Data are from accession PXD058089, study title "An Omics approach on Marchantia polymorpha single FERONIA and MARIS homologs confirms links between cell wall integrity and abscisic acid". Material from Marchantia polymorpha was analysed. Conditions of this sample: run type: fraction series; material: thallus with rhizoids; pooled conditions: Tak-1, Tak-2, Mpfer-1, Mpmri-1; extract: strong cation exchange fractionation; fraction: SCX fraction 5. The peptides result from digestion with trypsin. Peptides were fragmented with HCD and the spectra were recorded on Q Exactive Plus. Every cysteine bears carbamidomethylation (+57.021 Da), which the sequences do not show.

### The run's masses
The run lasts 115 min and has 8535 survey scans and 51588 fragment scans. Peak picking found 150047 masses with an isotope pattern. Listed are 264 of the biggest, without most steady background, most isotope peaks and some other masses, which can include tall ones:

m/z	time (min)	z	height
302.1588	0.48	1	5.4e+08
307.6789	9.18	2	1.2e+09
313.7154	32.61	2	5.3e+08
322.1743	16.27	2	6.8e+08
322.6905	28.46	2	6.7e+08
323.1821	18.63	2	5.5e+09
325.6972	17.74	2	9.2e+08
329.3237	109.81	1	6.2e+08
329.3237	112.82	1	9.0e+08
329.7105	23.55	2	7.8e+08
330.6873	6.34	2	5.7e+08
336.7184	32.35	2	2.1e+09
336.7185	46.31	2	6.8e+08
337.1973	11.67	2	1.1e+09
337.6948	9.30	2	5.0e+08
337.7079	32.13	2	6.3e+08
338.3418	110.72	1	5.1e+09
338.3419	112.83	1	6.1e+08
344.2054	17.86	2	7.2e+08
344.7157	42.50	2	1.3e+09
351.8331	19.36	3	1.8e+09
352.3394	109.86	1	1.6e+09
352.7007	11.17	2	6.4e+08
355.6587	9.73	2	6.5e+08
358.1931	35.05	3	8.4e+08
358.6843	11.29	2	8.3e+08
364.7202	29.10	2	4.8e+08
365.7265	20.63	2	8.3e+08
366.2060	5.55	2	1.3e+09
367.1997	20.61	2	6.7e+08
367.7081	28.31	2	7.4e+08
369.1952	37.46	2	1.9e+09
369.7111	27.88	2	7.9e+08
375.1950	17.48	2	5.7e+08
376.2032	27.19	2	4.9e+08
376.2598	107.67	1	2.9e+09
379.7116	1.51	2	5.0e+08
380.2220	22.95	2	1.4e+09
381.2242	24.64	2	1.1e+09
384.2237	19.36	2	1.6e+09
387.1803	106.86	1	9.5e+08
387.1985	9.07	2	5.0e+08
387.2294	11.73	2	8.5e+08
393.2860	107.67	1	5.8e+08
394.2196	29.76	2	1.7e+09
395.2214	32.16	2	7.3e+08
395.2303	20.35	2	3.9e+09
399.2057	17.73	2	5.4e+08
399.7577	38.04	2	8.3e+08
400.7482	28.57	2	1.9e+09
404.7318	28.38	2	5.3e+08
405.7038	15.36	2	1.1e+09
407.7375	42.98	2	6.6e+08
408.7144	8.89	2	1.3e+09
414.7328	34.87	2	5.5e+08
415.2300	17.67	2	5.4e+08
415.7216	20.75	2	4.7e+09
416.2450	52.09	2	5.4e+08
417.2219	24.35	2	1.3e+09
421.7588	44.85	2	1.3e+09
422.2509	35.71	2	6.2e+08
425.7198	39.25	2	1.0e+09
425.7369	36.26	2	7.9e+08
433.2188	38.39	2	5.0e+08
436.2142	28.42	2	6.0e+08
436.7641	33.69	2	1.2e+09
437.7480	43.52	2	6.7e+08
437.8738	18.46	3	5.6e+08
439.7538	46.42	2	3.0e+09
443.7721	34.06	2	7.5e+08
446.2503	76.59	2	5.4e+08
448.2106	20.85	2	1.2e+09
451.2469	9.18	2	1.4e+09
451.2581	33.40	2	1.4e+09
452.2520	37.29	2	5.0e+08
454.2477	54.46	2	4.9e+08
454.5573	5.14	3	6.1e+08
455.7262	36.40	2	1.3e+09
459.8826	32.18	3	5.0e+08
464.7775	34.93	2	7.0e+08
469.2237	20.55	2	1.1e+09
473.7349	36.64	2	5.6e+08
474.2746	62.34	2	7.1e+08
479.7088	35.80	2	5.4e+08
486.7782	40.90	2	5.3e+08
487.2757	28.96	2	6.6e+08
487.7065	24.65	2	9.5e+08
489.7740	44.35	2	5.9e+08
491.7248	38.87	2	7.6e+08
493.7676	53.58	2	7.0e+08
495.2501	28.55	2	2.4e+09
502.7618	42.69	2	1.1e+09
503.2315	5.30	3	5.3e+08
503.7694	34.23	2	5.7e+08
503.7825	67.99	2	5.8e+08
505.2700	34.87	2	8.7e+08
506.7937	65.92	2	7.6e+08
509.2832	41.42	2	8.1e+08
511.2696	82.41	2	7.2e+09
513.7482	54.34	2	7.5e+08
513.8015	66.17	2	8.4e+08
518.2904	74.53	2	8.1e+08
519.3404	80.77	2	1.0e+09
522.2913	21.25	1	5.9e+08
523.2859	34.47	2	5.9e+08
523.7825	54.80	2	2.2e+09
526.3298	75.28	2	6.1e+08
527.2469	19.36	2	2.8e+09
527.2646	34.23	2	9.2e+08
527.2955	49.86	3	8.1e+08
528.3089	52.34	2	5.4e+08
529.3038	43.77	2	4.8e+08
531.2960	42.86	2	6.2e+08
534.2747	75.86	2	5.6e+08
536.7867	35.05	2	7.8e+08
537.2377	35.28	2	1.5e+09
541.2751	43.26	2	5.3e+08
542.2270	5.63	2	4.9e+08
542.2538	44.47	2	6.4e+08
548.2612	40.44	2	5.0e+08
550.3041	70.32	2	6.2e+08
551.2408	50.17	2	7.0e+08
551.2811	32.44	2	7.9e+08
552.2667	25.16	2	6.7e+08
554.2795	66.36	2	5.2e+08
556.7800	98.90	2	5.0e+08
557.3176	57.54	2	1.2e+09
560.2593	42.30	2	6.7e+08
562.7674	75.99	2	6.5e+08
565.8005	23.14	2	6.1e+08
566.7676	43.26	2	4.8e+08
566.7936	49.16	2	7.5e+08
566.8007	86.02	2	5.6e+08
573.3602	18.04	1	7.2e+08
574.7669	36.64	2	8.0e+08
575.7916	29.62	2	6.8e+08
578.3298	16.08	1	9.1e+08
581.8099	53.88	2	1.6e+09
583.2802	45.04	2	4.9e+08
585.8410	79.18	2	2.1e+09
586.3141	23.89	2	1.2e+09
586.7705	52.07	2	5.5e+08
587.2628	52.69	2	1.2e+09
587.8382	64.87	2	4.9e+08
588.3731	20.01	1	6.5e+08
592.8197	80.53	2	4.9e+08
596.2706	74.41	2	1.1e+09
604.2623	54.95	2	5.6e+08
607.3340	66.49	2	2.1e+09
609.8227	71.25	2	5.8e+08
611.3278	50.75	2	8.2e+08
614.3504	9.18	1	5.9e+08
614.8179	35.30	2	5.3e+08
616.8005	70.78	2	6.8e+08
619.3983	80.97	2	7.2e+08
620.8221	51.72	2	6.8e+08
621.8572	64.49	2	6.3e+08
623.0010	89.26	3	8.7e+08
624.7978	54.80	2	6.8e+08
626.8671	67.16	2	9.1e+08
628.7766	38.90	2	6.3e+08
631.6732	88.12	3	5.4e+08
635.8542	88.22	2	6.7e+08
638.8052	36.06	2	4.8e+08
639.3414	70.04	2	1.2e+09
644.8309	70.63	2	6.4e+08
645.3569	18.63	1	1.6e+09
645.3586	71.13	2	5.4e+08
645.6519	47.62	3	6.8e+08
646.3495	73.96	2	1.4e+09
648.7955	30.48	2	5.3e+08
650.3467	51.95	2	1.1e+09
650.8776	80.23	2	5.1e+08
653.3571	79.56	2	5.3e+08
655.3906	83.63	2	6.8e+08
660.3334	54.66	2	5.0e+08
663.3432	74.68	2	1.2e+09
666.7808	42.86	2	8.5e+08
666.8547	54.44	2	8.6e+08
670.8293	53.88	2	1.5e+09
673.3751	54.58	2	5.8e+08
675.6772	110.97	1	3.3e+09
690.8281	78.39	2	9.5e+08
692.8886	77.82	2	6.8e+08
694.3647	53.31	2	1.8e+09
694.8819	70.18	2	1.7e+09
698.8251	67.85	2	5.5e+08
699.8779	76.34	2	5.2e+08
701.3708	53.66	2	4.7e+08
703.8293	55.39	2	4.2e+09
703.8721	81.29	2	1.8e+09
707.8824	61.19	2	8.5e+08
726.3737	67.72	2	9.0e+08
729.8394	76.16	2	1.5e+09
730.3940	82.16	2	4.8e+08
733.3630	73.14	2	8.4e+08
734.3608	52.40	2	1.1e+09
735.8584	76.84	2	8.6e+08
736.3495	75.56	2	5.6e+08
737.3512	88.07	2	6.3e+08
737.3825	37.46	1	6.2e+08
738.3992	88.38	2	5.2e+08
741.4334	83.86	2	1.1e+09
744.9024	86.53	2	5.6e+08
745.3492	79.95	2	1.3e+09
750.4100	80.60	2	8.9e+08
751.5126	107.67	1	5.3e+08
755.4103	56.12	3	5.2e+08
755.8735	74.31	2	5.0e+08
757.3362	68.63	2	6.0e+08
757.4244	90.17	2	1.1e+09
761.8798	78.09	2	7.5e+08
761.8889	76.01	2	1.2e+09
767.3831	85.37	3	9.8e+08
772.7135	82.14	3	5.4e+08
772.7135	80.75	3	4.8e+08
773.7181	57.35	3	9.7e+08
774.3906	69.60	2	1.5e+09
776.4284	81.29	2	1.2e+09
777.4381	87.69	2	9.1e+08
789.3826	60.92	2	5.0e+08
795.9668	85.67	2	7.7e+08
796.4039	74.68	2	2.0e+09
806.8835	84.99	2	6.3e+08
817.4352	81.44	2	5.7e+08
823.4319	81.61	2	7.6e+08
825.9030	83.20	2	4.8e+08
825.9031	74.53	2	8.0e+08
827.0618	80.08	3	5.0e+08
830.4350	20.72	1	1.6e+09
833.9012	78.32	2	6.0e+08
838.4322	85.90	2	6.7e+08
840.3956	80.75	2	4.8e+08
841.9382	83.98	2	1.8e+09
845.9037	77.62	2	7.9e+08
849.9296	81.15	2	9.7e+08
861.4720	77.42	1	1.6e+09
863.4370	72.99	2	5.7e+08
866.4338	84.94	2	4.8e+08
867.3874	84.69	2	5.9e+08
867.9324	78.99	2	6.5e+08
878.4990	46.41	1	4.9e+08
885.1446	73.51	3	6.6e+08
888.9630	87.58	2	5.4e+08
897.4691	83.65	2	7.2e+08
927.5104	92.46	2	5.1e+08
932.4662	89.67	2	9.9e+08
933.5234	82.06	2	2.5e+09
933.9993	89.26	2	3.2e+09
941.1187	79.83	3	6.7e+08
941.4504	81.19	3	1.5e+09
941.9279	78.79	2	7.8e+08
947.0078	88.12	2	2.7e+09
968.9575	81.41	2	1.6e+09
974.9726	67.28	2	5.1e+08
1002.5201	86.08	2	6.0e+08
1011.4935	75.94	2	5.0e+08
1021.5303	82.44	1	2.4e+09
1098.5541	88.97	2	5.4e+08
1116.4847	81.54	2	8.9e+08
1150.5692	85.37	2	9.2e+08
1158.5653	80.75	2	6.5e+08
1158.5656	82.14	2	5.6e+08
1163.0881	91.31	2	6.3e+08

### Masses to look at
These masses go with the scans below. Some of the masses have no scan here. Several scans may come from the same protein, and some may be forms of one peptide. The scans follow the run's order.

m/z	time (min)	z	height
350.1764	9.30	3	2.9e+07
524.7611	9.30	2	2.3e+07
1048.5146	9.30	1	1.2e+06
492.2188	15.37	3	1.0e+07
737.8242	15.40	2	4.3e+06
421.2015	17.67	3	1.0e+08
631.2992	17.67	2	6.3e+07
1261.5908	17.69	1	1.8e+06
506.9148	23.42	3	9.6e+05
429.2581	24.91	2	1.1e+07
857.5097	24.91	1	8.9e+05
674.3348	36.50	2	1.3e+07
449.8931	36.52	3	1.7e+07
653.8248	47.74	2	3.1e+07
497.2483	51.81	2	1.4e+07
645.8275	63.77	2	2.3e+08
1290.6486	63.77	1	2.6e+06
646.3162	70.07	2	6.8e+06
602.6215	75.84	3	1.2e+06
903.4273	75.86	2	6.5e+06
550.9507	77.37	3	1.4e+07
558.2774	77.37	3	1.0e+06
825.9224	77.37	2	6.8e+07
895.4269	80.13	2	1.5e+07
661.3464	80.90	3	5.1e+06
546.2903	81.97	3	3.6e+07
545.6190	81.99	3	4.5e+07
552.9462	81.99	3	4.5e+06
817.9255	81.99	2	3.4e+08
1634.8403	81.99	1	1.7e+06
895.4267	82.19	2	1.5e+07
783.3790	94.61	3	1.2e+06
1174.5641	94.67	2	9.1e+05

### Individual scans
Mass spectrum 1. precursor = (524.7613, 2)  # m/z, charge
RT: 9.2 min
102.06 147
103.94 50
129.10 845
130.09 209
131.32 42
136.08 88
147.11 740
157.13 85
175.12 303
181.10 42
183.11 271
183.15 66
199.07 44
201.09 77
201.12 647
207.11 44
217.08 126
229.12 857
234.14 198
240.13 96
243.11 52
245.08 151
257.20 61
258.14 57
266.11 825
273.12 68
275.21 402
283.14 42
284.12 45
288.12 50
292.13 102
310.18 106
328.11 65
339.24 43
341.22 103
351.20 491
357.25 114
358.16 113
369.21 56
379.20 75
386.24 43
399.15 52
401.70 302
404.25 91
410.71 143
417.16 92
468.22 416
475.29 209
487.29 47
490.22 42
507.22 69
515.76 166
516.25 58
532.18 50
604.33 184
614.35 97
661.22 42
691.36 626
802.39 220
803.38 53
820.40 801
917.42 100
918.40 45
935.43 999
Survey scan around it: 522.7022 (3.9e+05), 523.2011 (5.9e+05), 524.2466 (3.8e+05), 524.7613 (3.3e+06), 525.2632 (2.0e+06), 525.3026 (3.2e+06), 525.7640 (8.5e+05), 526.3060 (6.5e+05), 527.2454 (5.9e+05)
Top candidate: LDESEAEKK, probability 0.99
Peak assignments: 102.06 E immonium; 129.10 y1-H2O; 130.09 y1-NH3; 147.11 y1; 199.07 int(ES-H2O); 201.09 int(EA); 201.12 a2; 217.08 int(ES); 229.12 b2; 240.13 int(EK-H2O); 245.08 int(DE); 257.20 y2-H2O; 258.14 int(EK); 275.21 y2; 288.12 int(SEA); 358.16 b3; 386.24 y3-H2O; 401.70 y7-H2O++; 404.25 y3; 410.71 y7++; 417.16 int(ESEA); 468.22 y8++; 475.29 y4; 515.76 p-H2O++; 516.25 p-NH3++; 604.33 y5; 691.36 y6; 802.39 y7-H2O; 803.38 y7-NH3; 820.40 y7; 917.42 y8-H2O; 918.40 y8-NH3; 935.43 y8

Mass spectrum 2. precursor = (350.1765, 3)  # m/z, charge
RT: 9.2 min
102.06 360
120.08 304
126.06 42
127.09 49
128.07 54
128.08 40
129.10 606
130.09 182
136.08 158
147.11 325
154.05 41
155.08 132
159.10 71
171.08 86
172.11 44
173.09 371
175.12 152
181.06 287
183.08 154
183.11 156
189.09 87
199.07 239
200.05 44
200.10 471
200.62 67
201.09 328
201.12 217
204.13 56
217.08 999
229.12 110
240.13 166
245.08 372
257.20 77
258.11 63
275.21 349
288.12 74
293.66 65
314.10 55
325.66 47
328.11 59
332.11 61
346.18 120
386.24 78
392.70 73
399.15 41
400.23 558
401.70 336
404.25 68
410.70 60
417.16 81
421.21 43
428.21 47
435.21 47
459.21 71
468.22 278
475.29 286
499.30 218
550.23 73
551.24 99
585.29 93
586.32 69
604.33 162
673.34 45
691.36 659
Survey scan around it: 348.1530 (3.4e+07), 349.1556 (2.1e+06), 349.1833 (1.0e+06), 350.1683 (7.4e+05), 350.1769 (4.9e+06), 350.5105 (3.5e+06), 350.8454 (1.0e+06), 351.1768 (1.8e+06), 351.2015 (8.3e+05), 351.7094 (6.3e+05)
Same neutral mass as scan 1, at another charge and at about the same time. Shared peaks include that scan's y1, y2, y3, y4, y5, y6, y7++ and y8++.
Top candidate: LDESEAEKK, probability 0.99
Peak assignments: 102.06 E immonium; 129.10 y1-H2O; 130.09 y1-NH3; 147.11 y1; 201.12 a2; 229.12 b2; 257.20 y2-H2O; 275.21 y2; 288.12 int(SEA); 293.66 y5-H2O++; 314.10 int(DES-H2O); 332.11 int(DES); 346.18 y6++; 386.24 y3-H2O; 401.70 y7-H2O++; 404.25 y3; 410.70 y7++; 417.16 int(ESEA); 459.21 y8-H2O++; 468.22 y8++; 475.29 y4; 586.32 y5-H2O; 604.33 y5; 673.34 y6-H2O; 691.36 y6

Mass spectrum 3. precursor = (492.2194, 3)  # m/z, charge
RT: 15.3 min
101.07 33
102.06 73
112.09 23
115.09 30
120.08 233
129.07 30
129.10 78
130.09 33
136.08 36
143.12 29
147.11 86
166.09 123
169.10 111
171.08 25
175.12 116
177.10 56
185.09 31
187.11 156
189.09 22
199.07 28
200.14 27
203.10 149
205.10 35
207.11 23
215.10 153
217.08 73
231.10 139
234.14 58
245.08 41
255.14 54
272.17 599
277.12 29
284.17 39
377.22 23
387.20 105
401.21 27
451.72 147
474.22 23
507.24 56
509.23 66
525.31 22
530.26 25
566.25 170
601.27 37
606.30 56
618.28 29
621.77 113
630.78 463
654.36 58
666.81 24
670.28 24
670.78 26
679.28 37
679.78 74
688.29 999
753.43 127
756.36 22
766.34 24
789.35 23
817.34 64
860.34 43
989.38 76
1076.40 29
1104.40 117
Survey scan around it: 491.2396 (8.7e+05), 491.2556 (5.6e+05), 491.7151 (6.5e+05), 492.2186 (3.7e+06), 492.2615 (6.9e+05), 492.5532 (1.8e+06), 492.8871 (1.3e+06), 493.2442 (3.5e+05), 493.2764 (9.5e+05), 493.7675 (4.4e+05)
Top candidate: VDENDESREEPR, probability 0.99
Peak assignments: 102.06 E immonium; 112.09 R-NH3 immonium; 175.12 y1; 187.11 a2; 189.09 int(ES-CO); 199.07 int(ES-H2O); 215.10 b2; 217.08 int(ES); 245.08 int(DE); 255.14 y2-NH3; 272.17 y2; 387.20 y6++; 401.21 y3; 451.72 y7++; 509.23 y8++; 530.26 y4; 566.25 y9++; 621.77 y10-H2O++; 630.78 y10++; 679.28 y11-H2O++; 679.78 y11-NH3++; 688.29 y11++; 756.36 y6-NH3

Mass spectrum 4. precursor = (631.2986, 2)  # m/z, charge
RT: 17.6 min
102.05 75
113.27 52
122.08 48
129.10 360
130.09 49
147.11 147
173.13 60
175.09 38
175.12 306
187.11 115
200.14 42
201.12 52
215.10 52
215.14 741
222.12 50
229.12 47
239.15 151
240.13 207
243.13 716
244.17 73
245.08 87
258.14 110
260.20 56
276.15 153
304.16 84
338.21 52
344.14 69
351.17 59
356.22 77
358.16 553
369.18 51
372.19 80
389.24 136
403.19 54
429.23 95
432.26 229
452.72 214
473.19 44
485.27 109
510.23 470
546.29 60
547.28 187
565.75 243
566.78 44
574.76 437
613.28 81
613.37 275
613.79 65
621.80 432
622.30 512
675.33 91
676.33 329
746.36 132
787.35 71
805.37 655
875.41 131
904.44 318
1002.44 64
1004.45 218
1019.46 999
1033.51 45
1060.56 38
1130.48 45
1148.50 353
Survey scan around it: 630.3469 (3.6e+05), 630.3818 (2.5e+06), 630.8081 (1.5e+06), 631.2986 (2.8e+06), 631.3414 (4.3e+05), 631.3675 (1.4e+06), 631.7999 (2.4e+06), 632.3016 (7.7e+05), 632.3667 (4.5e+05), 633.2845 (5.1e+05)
Top candidate: IEDVEEDKER, probability 0.99
Peak assignments: 102.05 E immonium; 175.12 y1; 187.11 int(DV-CO); 201.12 int(VE-CO); 215.10 int(DV); 215.14 a2; 229.12 int(VE); 240.13 int(KE-H2O); 243.13 b2; 245.08 int(ED); 258.14 int(KE); 304.16 y2; 344.14 int(EDV); 358.16 b3; 403.19 y6++; 432.26 y3; 452.72 y7++; 473.19 int(EDVE); 510.23 y8++; 547.28 y4; 565.75 y9-H2O++; 574.76 y9++; 622.30 p-H2O++; 676.33 y5; 787.35 y6-H2O; 805.37 y6; 904.44 y7; 1002.44 y8-NH3; 1019.46 y8; 1148.50 y9

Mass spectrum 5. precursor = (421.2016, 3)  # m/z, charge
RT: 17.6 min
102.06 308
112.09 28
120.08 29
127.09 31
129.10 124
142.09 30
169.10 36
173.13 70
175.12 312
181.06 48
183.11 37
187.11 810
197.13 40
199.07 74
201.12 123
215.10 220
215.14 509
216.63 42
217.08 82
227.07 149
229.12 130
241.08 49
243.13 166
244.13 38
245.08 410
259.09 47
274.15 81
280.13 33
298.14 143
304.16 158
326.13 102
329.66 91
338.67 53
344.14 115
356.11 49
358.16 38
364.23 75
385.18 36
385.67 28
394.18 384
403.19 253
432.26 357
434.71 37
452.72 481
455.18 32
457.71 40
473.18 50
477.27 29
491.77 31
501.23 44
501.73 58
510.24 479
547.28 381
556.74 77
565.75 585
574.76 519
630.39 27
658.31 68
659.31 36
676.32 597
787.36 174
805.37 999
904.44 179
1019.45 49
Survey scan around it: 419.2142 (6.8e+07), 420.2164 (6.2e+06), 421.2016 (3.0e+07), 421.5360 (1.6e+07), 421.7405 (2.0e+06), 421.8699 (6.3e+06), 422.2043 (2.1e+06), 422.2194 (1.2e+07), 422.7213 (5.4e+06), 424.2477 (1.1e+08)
The same neutral mass as scan 4, in a different charge state and at about the same time. The peaks in common include that scan's y5, y6, y6++, y7, y7++, y8, y8++ and y9++.
Top candidate: IEDVEEDKER, probability 0.99
Peak assignments: 102.06 E immonium; 112.09 R-NH3 immonium; 175.12 y1; 187.11 int(DV-CO); 201.12 int(VE-CO); 215.10 int(DV); 215.14 a2; 216.63 y3++; 217.08 int(ED-CO); 227.07 int(ED-H2O); 229.12 int(VE); 241.08 int(EE-H2O); 243.13 b2; 245.08 int(ED); 259.09 int(EE); 274.15 y4++; 304.16 y2; 326.13 int(EDV-H2O); 329.66 y5-H2O++; 338.67 y5++; 344.14 int(EDV); 358.16 b3; 394.18 y6-H2O++; 403.19 y6++; 432.26 y3; 452.72 y7++; 473.18 int(EDVE); 501.23 y8-H2O++; 501.73 y8-NH3++; 510.24 y8++; 547.28 y4; 565.75 y9-H2O++; 574.76 y9++; 658.31 y5-H2O; 676.32 y5; 787.36 y6-H2O; 805.37 y6; 904.44 y7; 1019.45 y8

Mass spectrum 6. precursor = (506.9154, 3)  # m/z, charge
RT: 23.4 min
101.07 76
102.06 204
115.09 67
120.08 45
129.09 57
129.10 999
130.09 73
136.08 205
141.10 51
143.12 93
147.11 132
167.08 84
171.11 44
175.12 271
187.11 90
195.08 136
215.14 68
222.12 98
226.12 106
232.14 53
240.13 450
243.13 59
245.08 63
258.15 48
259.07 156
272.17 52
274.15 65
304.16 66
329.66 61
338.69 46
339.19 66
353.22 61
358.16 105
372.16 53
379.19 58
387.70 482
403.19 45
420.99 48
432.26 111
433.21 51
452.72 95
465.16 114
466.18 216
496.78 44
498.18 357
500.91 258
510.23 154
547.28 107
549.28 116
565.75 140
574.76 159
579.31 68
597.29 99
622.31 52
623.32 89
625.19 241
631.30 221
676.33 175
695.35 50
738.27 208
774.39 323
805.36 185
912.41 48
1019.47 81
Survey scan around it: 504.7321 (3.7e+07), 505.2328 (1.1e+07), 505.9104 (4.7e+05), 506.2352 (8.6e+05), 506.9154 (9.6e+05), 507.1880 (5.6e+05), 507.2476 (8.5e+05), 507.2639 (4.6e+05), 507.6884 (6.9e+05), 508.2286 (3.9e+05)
Against scan 5, the neutral mass is about 257.14 Da heavier. The peaks in common include that scan's y4++, y5, y6, y6++, y7++, y8, y8++ and y9++.
Top candidate: EKIEDVEEDKER, probability 0.99
Peak assignments: 102.06 a1; 175.12 y1; 240.13 b2-H2O; 258.15 b2; 274.15 y4++; 304.16 y2; 329.66 y5-H2O++; 353.22 b3-H2O; 358.16 int(IED); 403.19 y6++; 432.26 y3; 452.72 y7++; 500.91 p-H2O+++; 510.23 y8++; 547.28 y4; 565.75 y9-H2O++; 574.76 y9++; 597.29 b5-H2O; 631.30 y10++; 676.33 y5; 695.35 y11++; 805.36 y6; 1019.47 y8

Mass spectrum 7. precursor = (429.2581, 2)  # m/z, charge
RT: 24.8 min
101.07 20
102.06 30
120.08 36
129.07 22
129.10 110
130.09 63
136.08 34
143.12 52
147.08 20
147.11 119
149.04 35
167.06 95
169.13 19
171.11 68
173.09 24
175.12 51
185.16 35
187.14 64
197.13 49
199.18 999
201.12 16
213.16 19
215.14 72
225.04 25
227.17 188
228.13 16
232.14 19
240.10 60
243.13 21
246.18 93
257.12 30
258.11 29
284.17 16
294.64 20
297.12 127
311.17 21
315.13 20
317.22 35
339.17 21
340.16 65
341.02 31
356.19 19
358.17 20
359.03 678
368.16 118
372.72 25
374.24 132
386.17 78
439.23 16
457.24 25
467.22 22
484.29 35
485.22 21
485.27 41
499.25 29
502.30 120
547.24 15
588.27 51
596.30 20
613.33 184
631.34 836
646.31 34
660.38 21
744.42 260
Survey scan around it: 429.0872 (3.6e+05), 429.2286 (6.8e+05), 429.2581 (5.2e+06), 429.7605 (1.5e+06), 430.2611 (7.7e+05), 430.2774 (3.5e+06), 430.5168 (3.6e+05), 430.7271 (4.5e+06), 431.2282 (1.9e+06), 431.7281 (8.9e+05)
Top candidate: LIEQGAVK, probability 0.99
Peak assignments: 101.07 Q immonium; 102.06 E immonium; 129.07 int(GA); 129.10 y1-H2O; 130.09 y1-NH3; 143.12 int(AV-CO); 147.11 y1; 171.11 int(AV); 199.18 a2; 215.14 int(IE-CO); 227.17 b2; 228.13 int(GAV); 240.10 int(EQ-H2O); 243.13 int(IE); 246.18 y2; 257.12 int(QGA); 258.11 int(EQ); 297.12 int(EQG-H2O); 315.13 int(EQG); 317.22 y3; 356.19 int(QGAV); 372.72 y7++; 374.24 y4; 386.17 int(EQGA); 485.27 y5-NH3; 502.30 y5; 613.33 y6-H2O; 631.34 y6; 744.42 y7

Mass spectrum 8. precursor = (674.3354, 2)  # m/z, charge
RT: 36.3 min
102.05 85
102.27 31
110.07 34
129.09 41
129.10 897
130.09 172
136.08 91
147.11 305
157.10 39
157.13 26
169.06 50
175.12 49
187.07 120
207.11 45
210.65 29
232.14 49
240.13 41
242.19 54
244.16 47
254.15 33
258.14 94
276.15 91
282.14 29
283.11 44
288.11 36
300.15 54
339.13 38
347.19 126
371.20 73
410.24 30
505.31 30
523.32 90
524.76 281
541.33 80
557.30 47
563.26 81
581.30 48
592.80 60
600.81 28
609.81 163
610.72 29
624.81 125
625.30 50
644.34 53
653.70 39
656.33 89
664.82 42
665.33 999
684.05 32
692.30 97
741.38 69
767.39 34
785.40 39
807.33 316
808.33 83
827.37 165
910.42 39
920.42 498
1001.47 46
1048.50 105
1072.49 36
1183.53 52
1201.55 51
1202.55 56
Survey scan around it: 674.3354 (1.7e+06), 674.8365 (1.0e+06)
Top candidate: EGLKLDESEAEK, probability 0.99
Peak assignments: 102.05 a1; 129.10 y1-H2O; 130.09 y1-NH3; 147.11 y1; 169.06 b2-H2O; 187.07 b2; 242.19 int(LK); 258.14 y2-H2O; 276.15 y2; 282.14 b3-H2O; 300.15 b3; 347.19 y3; 410.24 b4-H2O; 523.32 b5-H2O; 524.76 y9++; 541.33 b5; 563.26 y5; 581.30 y10++; 600.81 y11-H2O++; 609.81 y11++; 665.33 p-H2O++; 692.30 y6; 767.39 b7-H2O; 785.40 b7; 807.33 y7; 920.42 y8; 1001.47 b9; 1048.50 y9; 1183.53 b11-H2O; 1201.55 b11; 1202.55 b11 M+1

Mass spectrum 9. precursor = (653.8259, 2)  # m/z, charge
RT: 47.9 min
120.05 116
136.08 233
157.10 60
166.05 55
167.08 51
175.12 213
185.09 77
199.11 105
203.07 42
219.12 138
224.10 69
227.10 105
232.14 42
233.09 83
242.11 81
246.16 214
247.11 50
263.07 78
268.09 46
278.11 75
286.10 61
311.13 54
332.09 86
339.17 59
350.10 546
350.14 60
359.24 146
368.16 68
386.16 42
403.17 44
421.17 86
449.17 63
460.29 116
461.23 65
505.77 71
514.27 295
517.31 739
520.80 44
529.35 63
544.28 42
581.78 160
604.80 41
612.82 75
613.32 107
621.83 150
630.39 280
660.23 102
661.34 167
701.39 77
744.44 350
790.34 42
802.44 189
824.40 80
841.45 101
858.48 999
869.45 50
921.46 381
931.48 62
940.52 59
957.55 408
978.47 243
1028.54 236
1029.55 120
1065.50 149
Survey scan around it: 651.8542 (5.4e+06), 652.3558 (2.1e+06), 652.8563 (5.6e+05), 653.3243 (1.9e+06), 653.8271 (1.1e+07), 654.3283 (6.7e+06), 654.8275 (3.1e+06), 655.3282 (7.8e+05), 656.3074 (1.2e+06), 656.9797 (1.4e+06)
Top candidate: SDM[+15.9949]VNNLGTIAR, probability 0.99
Peak assignments: 175.12 y1; 203.07 b2; 219.12 int(M[+15.9949]V-CO); 246.16 y2; 247.11 int(M[+15.9949]V); 263.07 int(DM[+15.9949]); 286.10 b3-CH4SO; 332.09 b3-H2O; 350.10 b3; 359.24 y3; 421.17 a4; 449.17 b4; 460.29 y4; 517.31 y5; 544.28 y10-NH3++; 621.83 p-CH4SO++; 630.39 y6; 660.23 b6-NH3; 744.44 y7; 790.34 b7; 841.45 y8-NH3; 858.48 y8; 940.52 y9-NH3; 957.55 y9

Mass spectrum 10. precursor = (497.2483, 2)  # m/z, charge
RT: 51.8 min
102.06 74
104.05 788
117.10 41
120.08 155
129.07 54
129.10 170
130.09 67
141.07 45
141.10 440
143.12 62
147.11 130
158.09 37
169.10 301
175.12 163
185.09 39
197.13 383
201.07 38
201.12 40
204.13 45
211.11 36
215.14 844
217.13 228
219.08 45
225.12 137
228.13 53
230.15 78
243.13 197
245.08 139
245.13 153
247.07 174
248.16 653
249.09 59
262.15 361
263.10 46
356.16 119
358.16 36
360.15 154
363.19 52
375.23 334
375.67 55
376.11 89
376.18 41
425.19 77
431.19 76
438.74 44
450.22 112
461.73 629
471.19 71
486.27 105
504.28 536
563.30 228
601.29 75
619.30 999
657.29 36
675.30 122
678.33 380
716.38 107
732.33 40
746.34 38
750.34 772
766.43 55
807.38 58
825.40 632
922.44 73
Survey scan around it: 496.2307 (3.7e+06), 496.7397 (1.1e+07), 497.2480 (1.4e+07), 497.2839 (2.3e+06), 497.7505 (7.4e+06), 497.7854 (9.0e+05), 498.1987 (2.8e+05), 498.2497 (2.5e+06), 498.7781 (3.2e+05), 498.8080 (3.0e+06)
Top candidate: APFDLSDTK, probability 0.99
Peak assignments: 120.08 F immonium; 129.10 y1-H2O; 130.09 y1-NH3; 141.10 a2; 147.11 y1; 169.10 b2; 230.15 y2-H2O; 248.16 y2; 360.15 int(PFD); 363.19 y3; 431.19 b4; 450.22 y4; 461.73 y8++; 563.30 y5; 675.30 int(PFDLSD); 678.33 y6; 746.34 b7; 807.38 y7-H2O; 825.40 y7; 922.44 y8

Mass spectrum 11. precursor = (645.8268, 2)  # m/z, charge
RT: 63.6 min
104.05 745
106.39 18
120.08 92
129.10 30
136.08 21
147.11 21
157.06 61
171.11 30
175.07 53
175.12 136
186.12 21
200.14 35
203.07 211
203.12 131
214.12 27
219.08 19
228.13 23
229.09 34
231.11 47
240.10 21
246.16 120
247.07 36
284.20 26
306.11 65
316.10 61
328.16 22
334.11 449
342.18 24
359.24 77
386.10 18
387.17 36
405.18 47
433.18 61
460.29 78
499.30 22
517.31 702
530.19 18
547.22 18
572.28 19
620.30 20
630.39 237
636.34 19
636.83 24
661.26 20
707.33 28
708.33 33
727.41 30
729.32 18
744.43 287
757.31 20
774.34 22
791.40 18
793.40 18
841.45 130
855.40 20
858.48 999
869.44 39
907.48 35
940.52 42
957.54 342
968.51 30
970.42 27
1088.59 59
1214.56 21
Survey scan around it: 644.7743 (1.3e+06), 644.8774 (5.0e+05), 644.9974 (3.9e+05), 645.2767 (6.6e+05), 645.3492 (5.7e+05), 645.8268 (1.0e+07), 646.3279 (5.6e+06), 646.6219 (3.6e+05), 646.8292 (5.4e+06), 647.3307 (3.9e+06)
Compared with scan 9, this peptide measures about 16.00 Da lighter. Shared peaks include that scan's y2, y3, y4, y5, y6, y7, y8 and y9. Shifted by that mass: scan 9's b3 to 334.11, b4 to 433.18, b7 to 774.34.
Top candidate: SDMVNNLGTIAR, probability 0.99
Peak assignments: 104.05 M immonium; 171.11 int(LG); 175.07 a2; 175.12 y1; 186.12 int(VN-CO); 200.14 int(NL-CO); 203.07 b2; 203.12 int(MV-CO); 214.12 int(VN); 219.08 int(DM-CO); 228.13 int(NL); 229.09 int(NN); 231.11 int(MV); 246.16 y2; 247.07 int(DM); 306.11 a3; 316.10 b3-H2O; 328.16 int(VNN); 334.11 b3; 342.18 int(NNL); 359.24 y3; 405.18 a4; 433.18 b4; 460.29 y4; 499.30 y5-H2O; 517.31 y5; 530.19 b5-NH3; 547.22 b5; 630.39 y6; 661.26 b6; 727.41 y7-NH3; 744.43 y7; 757.31 b7-NH3; 774.34 b7; 841.45 y8-NH3; 858.48 y8; 940.52 y9-NH3; 957.54 y9; 1088.59 y10

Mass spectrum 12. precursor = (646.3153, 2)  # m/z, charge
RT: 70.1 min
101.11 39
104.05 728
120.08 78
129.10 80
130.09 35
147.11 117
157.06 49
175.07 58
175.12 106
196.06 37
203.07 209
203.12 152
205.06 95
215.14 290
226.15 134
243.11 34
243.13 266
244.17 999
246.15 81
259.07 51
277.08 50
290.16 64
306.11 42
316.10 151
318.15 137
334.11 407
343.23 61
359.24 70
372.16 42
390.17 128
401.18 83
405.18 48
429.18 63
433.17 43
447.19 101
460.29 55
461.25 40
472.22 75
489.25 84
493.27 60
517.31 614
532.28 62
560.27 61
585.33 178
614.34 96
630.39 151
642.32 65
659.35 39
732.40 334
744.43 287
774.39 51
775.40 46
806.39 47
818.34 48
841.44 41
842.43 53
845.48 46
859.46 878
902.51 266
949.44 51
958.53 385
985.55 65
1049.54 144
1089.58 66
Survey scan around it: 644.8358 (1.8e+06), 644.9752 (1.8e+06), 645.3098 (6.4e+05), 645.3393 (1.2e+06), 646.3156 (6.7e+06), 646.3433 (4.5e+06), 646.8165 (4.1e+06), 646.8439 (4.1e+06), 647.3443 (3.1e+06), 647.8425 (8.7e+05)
Against scan 11, the neutral mass is about 0.98 Da heavier. Shared peaks include scan 11's b4, y1, y2, y3, y4, y5, y6 and y7. Shifted by that mass: that scan's y8 to 859.46, y9 to 958.53, y10 to 1089.58.
Top candidate: SDMVN[+0.9840]NLGTIAR, probability 0.90
Peak assignments: 104.05 M immonium; 175.07 a2; 175.12 y1; 203.07 b2; 215.14 int(TI); 246.15 y2; 306.11 a3; 316.10 b3-H2O; 334.11 b3; 359.24 y3; 405.18 a4; 433.17 b4; 460.29 y4; 517.31 y5; 630.39 y6; 744.43 y7; 841.44 y8-H2O; 842.43 y8-NH3; 859.46 y8; 958.53 y9; 1089.58 y10

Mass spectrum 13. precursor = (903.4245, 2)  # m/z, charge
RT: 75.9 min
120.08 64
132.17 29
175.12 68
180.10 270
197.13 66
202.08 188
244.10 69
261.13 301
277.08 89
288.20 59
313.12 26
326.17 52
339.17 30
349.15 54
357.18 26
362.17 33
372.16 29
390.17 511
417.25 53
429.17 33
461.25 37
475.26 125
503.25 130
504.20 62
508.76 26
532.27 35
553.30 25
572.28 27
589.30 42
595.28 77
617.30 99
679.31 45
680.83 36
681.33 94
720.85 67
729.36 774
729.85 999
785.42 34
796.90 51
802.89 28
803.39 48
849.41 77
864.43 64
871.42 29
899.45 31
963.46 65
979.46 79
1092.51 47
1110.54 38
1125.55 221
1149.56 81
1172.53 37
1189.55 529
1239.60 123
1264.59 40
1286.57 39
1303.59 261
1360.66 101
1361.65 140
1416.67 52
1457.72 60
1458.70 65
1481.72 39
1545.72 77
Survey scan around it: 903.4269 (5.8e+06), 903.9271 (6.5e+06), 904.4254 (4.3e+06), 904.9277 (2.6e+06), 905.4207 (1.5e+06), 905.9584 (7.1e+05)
Top candidate: IM[+15.9949]EINPENGIM[+15.9949]DELR, probability 0.99
Peak assignments: 175.12 y1; 197.13 b2-CH4SO; 261.13 b2; 288.20 y2; 326.17 b3-CH4SO; 339.17 int(EIN-H2O); 357.18 int(EIN); 362.17 a3; 372.16 b3-H2O; 390.17 b3; 417.25 y3; 475.26 a4; 503.25 b4; 532.27 y4; 553.30 b5-CH4SO; 589.30 a5; 595.28 y10++; 617.30 b5; 679.31 y5; 785.42 y7-CH4SO; 849.41 y7; 871.42 p-CH4SO++; 899.45 y8-CH4SO; 963.46 y8; 1125.55 y10-CH4SO; 1172.53 y10-NH3; 1189.55 y10; 1239.60 y11-CH4SO; 1286.57 y11-NH3; 1303.59 y11; 1416.67 y12; 1481.72 y13-CH4SO; 1545.72 y13

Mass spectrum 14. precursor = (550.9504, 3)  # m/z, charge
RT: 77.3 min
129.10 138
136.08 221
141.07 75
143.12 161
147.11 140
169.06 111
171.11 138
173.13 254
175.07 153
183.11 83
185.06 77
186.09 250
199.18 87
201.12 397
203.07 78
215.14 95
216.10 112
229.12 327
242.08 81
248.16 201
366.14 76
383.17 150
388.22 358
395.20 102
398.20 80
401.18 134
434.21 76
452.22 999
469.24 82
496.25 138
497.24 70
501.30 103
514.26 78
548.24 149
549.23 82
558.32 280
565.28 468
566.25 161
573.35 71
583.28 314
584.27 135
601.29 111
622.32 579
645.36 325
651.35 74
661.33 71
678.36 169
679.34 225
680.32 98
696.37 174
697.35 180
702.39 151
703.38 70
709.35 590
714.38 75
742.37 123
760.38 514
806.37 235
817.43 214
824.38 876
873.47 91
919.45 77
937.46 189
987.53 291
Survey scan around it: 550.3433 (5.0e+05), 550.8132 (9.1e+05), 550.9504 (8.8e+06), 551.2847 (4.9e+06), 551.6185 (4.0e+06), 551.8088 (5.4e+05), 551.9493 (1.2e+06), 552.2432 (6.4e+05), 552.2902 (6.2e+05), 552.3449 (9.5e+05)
Top candidate: ANNTLSIIDSGIGM[+15.9949]TK, probability 0.99
Peak assignments: 129.10 y1-H2O; 143.12 int(GI-CO); 147.11 y1; 169.06 b2-NH3; 171.11 int(GI); 173.13 int(LS-CO); 175.07 int(DS-CO); 183.11 int(LS-H2O); 185.06 int(DS-H2O); 186.09 b2; 201.12 int(LS); 203.07 int(DS); 215.14 int(TL); 216.10 int(NT); 229.12 int(ID); 248.16 y2; 383.17 b4-H2O; 388.22 y4-CH4SO; 395.20 y3; 401.18 b4; 434.21 y4-H2O; 452.22 y4; 469.24 y9++; 496.25 b5-H2O; 497.24 b5-NH3; 501.30 y5-CH4SO; 514.26 b5; 558.32 y6-CH4SO; 583.28 b6-H2O; 584.27 b6-NH3; 601.29 b6; 622.32 y6; 645.36 y7-CH4SO; 696.37 b7-H2O; 697.35 b7-NH3; 709.35 y7; 714.38 b7; 760.38 y8-CH4SO; 806.37 y8-H2O; 824.38 y8; 873.47 y9-CH4SO; 919.45 y9-H2O; 937.46 y9

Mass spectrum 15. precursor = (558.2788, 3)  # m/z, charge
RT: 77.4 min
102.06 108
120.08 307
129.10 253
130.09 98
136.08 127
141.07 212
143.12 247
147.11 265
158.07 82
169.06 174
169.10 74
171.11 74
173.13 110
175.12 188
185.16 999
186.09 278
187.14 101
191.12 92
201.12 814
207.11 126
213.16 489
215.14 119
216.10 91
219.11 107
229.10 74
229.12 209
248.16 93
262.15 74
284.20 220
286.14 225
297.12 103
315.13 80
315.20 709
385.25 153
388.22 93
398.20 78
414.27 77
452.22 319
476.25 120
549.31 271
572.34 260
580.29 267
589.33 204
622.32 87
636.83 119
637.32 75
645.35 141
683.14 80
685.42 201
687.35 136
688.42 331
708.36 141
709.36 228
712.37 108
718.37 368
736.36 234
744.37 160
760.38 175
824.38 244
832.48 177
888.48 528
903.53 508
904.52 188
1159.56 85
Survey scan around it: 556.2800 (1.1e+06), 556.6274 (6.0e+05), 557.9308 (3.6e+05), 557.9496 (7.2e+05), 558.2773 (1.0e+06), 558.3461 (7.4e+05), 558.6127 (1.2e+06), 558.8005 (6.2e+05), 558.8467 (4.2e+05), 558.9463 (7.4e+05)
Top candidate: none found

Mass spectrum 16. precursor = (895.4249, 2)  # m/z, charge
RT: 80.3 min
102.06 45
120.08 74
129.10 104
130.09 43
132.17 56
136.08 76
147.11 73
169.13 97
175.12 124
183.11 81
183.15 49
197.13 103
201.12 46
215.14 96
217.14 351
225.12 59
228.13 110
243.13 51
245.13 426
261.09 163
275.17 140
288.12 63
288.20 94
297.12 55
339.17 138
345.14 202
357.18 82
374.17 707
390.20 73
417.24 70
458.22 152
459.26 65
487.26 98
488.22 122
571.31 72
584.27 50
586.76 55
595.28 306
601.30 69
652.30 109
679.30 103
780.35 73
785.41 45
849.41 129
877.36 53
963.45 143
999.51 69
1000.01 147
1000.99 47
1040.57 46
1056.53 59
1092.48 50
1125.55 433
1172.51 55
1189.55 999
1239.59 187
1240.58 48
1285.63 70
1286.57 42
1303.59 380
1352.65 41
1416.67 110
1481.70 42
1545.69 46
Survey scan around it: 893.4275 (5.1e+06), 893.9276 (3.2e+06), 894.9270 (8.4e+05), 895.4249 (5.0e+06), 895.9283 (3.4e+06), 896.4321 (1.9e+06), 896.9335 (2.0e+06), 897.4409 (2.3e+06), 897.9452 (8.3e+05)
Compared with scan 13, this peptide measures about 16.00 Da lighter. Shared peaks include scan 13's y3, y5, y7, y8, y10, y10++, y11 and y12. Moved by the same mass: that scan's b2 to 245.13, b3 to 374.17, b4 to 487.26, b5 to 601.30.
Top candidate: IMEINPENGIM[+15.9949]DELR, probability 0.99
Peak assignments: 102.06 E immonium; 175.12 y1; 215.14 int(EI-CO); 217.14 a2; 225.12 int(EI-H2O); 228.13 int(IN); 243.13 int(EI); 245.13 b2; 261.09 int(ME); 288.20 y2; 339.17 int(EIN-H2O); 357.18 int(EIN); 374.17 b3; 417.24 y3; 459.26 a4; 487.26 b4; 488.22 int(MEIN); 584.27 b5-NH3; 586.76 y10-NH3++; 595.28 y10++; 601.30 b5; 652.30 y11++; 679.30 y5; 785.41 y7-CH4SO; 849.41 y7; 963.45 y8; 1125.55 y10-CH4SO; 1189.55 y10; 1239.59 y11-CH4SO; 1240.58 b11-H2O; 1286.57 y11-NH3; 1303.59 y11; 1416.67 y12

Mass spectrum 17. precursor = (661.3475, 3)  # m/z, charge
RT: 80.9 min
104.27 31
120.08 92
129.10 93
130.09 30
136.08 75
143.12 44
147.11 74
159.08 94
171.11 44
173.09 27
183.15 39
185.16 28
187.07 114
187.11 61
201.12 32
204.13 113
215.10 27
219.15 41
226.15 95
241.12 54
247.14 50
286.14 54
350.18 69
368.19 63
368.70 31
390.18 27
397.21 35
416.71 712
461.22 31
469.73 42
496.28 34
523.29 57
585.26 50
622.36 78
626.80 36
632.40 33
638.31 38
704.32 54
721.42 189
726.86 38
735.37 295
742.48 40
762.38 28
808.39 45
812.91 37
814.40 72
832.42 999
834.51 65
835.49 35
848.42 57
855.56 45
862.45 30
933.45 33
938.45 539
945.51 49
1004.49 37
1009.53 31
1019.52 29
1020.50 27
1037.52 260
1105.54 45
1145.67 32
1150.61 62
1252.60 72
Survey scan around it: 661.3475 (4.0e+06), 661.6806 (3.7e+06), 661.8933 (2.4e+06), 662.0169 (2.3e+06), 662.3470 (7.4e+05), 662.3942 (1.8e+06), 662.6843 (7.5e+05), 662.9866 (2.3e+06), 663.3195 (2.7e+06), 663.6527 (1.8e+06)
Top candidate: DSNPKPLADVLPPDFQTK, probability 0.90
Peak assignments: 120.08 F immonium; 129.10 y1-H2O; 130.09 y1-NH3; 147.11 y1; 159.08 int(AD-CO); 187.07 int(AD); 187.11 int(DV-CO); 215.10 int(DV); 226.15 int(PK); 286.14 int(ADV); 368.19 y6++; 397.21 int(PLAD); 416.71 y7++; 461.22 b9-NH3++; 469.73 b9++; 496.28 int(PLADV); 523.29 y4; 585.26 int(PPDFQ); 622.36 int(PKPLAD); 638.31 y5; 735.37 y6; 814.40 y7-H2O; 832.42 y7; 938.45 b9; 945.51 y8; 1009.53 a10; 1019.52 b10-H2O; 1020.50 b10-NH3; 1037.52 b10; 1150.61 b11

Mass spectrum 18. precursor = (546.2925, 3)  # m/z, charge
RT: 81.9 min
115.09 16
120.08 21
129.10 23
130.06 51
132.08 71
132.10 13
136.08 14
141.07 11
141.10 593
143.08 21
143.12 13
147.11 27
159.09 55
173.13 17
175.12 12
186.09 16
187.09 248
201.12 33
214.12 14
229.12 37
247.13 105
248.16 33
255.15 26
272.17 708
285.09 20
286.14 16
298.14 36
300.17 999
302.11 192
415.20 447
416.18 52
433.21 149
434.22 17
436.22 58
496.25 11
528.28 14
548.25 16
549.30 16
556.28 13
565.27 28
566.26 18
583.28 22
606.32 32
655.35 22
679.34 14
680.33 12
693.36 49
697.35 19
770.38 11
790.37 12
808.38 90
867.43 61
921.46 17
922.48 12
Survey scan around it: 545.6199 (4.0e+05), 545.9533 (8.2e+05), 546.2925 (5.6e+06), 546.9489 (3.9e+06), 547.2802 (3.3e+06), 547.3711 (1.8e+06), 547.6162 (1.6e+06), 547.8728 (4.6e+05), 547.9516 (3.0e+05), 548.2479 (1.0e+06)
Top candidate: ANNTLSIIDSGIGMTK via the M+2 peak, probability 0.90
Peak assignments: 129.10 y1-H2O; 147.11 y1; 186.09 b2; 248.16 y2; 436.22 y4; 496.25 b5-H2O; 549.30 y5; 583.28 b6-H2O; 606.32 y6; 693.36 y7; 697.35 b7-NH3; 790.37 y8-H2O; 808.38 y8; 921.46 y9

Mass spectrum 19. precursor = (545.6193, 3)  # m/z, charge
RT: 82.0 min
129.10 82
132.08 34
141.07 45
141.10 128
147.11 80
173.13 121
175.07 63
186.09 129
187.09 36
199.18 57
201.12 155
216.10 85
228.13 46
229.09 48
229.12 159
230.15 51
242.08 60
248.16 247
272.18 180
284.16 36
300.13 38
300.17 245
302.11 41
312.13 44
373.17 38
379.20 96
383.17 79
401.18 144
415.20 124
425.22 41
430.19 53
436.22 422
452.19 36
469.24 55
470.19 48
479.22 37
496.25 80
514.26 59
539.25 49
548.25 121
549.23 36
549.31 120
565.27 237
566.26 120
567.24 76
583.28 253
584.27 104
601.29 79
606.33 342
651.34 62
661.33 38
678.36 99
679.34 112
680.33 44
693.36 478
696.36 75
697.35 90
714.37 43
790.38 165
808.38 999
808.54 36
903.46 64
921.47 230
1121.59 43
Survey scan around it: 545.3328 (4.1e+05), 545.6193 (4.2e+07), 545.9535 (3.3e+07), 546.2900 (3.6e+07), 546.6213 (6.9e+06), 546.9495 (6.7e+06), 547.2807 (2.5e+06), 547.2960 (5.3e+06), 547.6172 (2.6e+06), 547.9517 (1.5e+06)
Against scan 14, this peptide measures about 15.99 Da lighter. Recurring here: that scan's b2, b4, b5, b6, b7, y1 and y2. Shifted by that mass: scan 14's y3 to 379.20, y4 to 436.22, y6 to 606.33, y7 to 693.36, y8 to 808.38.
Top candidate: ANNTLSIIDSGIGMTK, probability 0.99
Peak assignments: 129.10 y1-H2O; 147.11 y1; 173.13 int(LS-CO); 186.09 b2; 201.12 int(LS); 216.10 int(NT); 228.13 int(GIG); 229.09 int(NN); 229.12 int(ID); 230.15 y2-H2O; 248.16 y2; 300.13 b3; 373.17 int(IDSG); 379.20 y3; 383.17 b4-H2O; 401.18 b4; 436.22 y4; 496.25 b5-H2O; 514.26 b5; 549.31 y5; 583.28 b6-H2O; 584.27 b6-NH3; 601.29 b6; 606.33 y6; 693.36 y7; 696.36 b7-H2O; 697.35 b7-NH3; 714.37 b7; 790.38 y8-H2O; 808.38 y8; 903.46 y9-H2O; 921.47 y9; 1121.59 y11

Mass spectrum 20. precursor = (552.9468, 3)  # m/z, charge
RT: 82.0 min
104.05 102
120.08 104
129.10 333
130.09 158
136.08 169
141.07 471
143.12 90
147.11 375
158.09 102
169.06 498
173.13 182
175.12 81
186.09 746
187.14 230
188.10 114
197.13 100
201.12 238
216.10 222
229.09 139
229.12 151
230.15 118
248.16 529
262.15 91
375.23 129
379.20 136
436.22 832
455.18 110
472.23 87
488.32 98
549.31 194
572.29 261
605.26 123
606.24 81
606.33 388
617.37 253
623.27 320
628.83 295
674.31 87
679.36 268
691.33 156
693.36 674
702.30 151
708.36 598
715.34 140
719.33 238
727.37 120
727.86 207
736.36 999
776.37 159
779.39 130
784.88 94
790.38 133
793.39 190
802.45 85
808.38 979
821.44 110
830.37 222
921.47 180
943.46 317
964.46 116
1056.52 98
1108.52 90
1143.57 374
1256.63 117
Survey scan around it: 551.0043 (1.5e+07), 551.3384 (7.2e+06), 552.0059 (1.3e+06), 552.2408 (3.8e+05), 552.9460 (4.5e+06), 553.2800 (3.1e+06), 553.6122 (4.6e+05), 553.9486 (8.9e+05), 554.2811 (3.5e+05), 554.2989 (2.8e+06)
Compared with scan 19, the neutral mass is about 21.98 Da heavier. The peaks in common include scan 19's b2, y1, y2, y3, y4, y5, y6 and y7. Moved by the same mass: that scan's y8 to 830.37, y9 to 943.46, y11 to 1143.57.
Top candidate: ANNTLSIIDSGIGMTK with a sodium ion in place of a proton (+21.982 Da) (unlocalised), probability 0.90
Peak assignments: 104.05 M immonium; 129.10 y1-H2O; 130.09 y1-NH3; 147.11 y1; 158.09 a2; 169.06 b2-NH3; 173.13 int(LS-CO); 186.09 b2; 188.10 int(NT-CO); 201.12 int(LS); 216.10 int(NT); 229.09 int(NN); 230.15 y2-H2O; 248.16 y2; 379.20 y3; 436.22 y4; 472.23 y9++; 549.31 y5; 572.29 y11++; 606.33 y6; 628.83 y12++; 679.36 y13++; 693.36 y7; 727.37 y14-H2O++; 727.86 y14-NH3++; 736.36 y14++; 784.88 y15-NH3++; 793.39 y15++; 830.37 y8; 943.46 y9; 964.46 b9; 1056.52 y10; 1108.52 b11; 1143.57 y11; 1256.63 y12

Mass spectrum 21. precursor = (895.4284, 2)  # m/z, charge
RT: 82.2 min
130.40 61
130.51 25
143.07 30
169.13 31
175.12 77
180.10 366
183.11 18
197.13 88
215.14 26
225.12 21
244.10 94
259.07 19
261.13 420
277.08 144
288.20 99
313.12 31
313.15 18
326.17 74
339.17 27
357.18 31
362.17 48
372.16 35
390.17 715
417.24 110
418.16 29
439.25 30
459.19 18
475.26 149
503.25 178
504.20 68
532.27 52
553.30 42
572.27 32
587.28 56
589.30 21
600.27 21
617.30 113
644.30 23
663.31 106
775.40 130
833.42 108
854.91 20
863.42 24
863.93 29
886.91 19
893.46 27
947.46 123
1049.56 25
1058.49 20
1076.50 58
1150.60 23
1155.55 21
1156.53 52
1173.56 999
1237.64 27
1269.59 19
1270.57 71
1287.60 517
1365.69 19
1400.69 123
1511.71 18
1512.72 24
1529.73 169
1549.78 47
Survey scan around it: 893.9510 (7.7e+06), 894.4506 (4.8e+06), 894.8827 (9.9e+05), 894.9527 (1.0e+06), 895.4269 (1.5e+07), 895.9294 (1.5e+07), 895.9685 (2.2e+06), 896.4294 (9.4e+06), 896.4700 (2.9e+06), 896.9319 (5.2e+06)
Same precursor as scan 16, but 2 min later. A modification may sit on another residue here, which would move the fragments between the two sites. Shared peaks include that scan's y1, y2 and y3.
Top candidate: IM[+15.9949]EINPENGIMDELR, probability 0.99
Peak assignments: 175.12 y1; 197.13 b2-CH4SO; 259.07 int(M[+15.9949]E-H2O); 261.13 b2; 277.08 int(M[+15.9949]E); 288.20 y2; 326.17 b3-CH4SO; 339.17 int(EIN-H2O); 357.18 int(EIN); 362.17 a3; 372.16 b3-H2O; 390.17 b3; 417.24 y3; 439.25 b4-CH4SO; 475.26 a4; 503.25 b4; 532.27 y4; 553.30 b5-CH4SO; 587.28 y10++; 589.30 a5; 600.27 b5-NH3; 617.30 b5; 644.30 y11++; 663.31 y5; 833.42 y7; 863.42 p-CH4SO++; 863.93 p-CH4SO++ M+1; 886.91 p-NH3++; 947.46 y8; 1058.49 y9-H2O; 1076.50 y9; 1155.55 y10-H2O; 1156.53 y10-NH3; 1173.56 y10; 1269.59 y11-H2O; 1270.57 y11-NH3; 1287.60 y11; 1400.69 y12; 1511.71 y13-H2O; 1512.72 y13-H2O M+1; 1529.73 y13

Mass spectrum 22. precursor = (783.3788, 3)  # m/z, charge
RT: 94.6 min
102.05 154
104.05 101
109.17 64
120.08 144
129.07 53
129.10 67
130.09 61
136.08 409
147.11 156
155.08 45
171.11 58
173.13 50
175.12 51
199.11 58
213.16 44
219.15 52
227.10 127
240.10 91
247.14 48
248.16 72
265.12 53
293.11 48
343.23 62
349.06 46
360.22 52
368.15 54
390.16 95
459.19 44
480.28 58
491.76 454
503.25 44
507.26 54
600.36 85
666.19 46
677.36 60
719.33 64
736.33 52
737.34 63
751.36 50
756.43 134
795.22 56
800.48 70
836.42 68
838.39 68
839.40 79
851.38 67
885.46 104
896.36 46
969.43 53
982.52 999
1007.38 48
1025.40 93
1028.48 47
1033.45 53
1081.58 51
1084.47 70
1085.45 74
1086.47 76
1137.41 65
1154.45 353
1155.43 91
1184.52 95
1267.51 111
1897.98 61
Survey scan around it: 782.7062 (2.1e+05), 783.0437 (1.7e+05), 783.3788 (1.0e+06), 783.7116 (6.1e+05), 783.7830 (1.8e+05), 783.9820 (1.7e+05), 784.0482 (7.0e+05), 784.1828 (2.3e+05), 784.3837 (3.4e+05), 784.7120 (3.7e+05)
Top candidate: VFIM[+15.9949]DNCEELVPEYLSFVK, probability 0.99
Peak assignments: 102.05 E immonium; 104.05 M immonium; 120.08 F immonium; 129.10 y1-H2O; 130.09 y1-NH3; 136.08 Y immonium; 147.11 y1; 199.11 int(PE-CO); 213.16 int(LV); 219.15 a2; 227.10 int(PE); 247.14 b2; 265.12 int(EY-CO); 293.11 int(EY); 360.22 b3; 390.16 int(PEY); 480.28 y4; 491.76 y8++; 503.25 int(PEYL); 507.26 b4; 736.33 b6; 756.43 y6; 885.46 y7; 896.36 b7; 982.52 y8; 1007.38 b8-H2O; 1025.40 b8; 1081.58 y9; 1137.41 b9-NH3; 1154.45 b9

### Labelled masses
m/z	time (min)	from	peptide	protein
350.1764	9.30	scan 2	LDESEAEKK	Histidine kinase/HSP90-like ATPase domain-containing protein (A0A176VW23)
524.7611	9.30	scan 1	LDESEAEKK	Histidine kinase/HSP90-like ATPase domain-containing protein (A0A176VW23)
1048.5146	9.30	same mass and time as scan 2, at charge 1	LDESEAEKK	Histidine kinase/HSP90-like ATPase domain-containing protein (A0A176VW23)
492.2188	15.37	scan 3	VDENDESREEPR	Phosphatidylinositol N-acetylglucosaminyltransferase subunit H conserved domain-containing protein (A0A176VWI9)
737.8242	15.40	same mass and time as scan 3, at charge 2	VDENDESREEPR	Phosphatidylinositol N-acetylglucosaminyltransferase subunit H conserved domain-containing protein (A0A176VWI9)
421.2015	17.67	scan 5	IEDVEEDKER	Histidine kinase/HSP90-like ATPase domain-containing protein (A0A176VW23)
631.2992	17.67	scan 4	IEDVEEDKER	Histidine kinase/HSP90-like ATPase domain-containing protein (A0A176VW23)
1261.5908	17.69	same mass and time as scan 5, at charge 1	IEDVEEDKER	Histidine kinase/HSP90-like ATPase domain-containing protein (A0A176VW23)
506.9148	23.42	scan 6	EKIEDVEEDKER	Histidine kinase/HSP90-like ATPase domain-containing protein (A0A176VW23)
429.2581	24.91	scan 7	LIEQGAVK	Phosphatidylinositol N-acetylglucosaminyltransferase subunit H conserved domain-containing protein (A0A176VWI9)
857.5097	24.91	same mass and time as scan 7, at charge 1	LIEQGAVK	Phosphatidylinositol N-acetylglucosaminyltransferase subunit H conserved domain-containing protein (A0A176VWI9)
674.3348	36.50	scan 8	EGLKLDESEAEK	Histidine kinase/HSP90-like ATPase domain-containing protein (A0A176VW23)
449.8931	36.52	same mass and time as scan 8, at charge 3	EGLKLDESEAEK	Histidine kinase/HSP90-like ATPase domain-containing protein (A0A176VW23)
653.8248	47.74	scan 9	SDM[+15.9949]VNNLGTIAR	Histidine kinase/HSP90-like ATPase domain-containing protein (A0A176VW23)
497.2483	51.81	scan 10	APFDLSDTK	Histidine kinase/HSP90-like ATPase domain-containing protein (A0A176VW23)
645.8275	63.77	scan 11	SDMVNNLGTIAR	Histidine kinase/HSP90-like ATPase domain-containing protein (A0A176VW23)
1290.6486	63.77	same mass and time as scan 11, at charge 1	SDMVNNLGTIAR	Histidine kinase/HSP90-like ATPase domain-containing protein (A0A176VW23)
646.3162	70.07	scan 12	SDMVN[+0.9840]NLGTIAR	Histidine kinase/HSP90-like ATPase domain-containing protein (A0A176VW23)
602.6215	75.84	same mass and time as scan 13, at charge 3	IM[+15.9949]EINPENGIM[+15.9949]DELR	Histidine kinase/HSP90-like ATPase domain-containing protein (A0A176VW23)
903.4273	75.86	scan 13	IM[+15.9949]EINPENGIM[+15.9949]DELR	Histidine kinase/HSP90-like ATPase domain-containing protein (A0A176VW23)
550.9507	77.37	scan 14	ANNTLSIIDSGIGM[+15.9949]TK	Histidine kinase/HSP90-like ATPase domain-containing protein (A0A176VW23)
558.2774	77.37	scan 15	unknown	-
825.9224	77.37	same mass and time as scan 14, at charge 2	ANNTLSIIDSGIGM[+15.9949]TK	Histidine kinase/HSP90-like ATPase domain-containing protein (A0A176VW23)
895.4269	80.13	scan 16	IMEINPENGIM[+15.9949]DELR	Histidine kinase/HSP90-like ATPase domain-containing protein (A0A176VW23)
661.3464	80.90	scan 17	DSNPKPLADVLPPDFQTK	Phosphatidylinositol N-acetylglucosaminyltransferase subunit H conserved domain-containing protein (A0A176VWI9)
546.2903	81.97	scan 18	ANNTLSIIDSGIGMTK via the M+2 peak	Histidine kinase/HSP90-like ATPase domain-containing protein (A0A176VW23)
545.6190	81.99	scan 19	ANNTLSIIDSGIGMTK	Histidine kinase/HSP90-like ATPase domain-containing protein (A0A176VW23)
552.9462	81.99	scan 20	ANNTLSIIDSGIGMTK + a sodium ion in place of a proton (+21.982 Da) (site open)	Histidine kinase/HSP90-like ATPase domain-containing protein (A0A176VW23)
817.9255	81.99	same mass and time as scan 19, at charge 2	ANNTLSIIDSGIGMTK	Histidine kinase/HSP90-like ATPase domain-containing protein (A0A176VW23)
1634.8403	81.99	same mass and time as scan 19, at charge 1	ANNTLSIIDSGIGMTK	Histidine kinase/HSP90-like ATPase domain-containing protein (A0A176VW23)
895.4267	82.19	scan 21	IM[+15.9949]EINPENGIMDELR	Histidine kinase/HSP90-like ATPase domain-containing protein (A0A176VW23)
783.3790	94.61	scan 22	VFIM[+15.9949]DNCEELVPEYLSFVK	Histidine kinase/HSP90-like ATPase domain-containing protein (A0A176VW23)
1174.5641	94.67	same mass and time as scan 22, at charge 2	VFIM[+15.9949]DNCEELVPEYLSFVK	Histidine kinase/HSP90-like ATPase domain-containing protein (A0A176VW23)

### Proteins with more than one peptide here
- Scans 1, 2, 4, 5, 6, 8, 9, 10, 11, 12, 13, 14, 16, 18, 19, 20, 21 and 22: 9 peptides of Histidine kinase/HSP90-like ATPase domain-containing protein (AXG93_523s1080, A0A176VW23). These scans cover residues 202-229, 361-372, 444-452, 465-483, 644-656 and 730-744 of its 825 residues.
- Scans 3, 7 and 17: 3 peptides of Phosphatidylinositol N-acetylglucosaminyltransferase subunit H conserved domain-containing protein (AXG93_590s1080, A0A176VWI9). These scans cover residues 477-484, 566-577 and 631-648 of its 783 residues.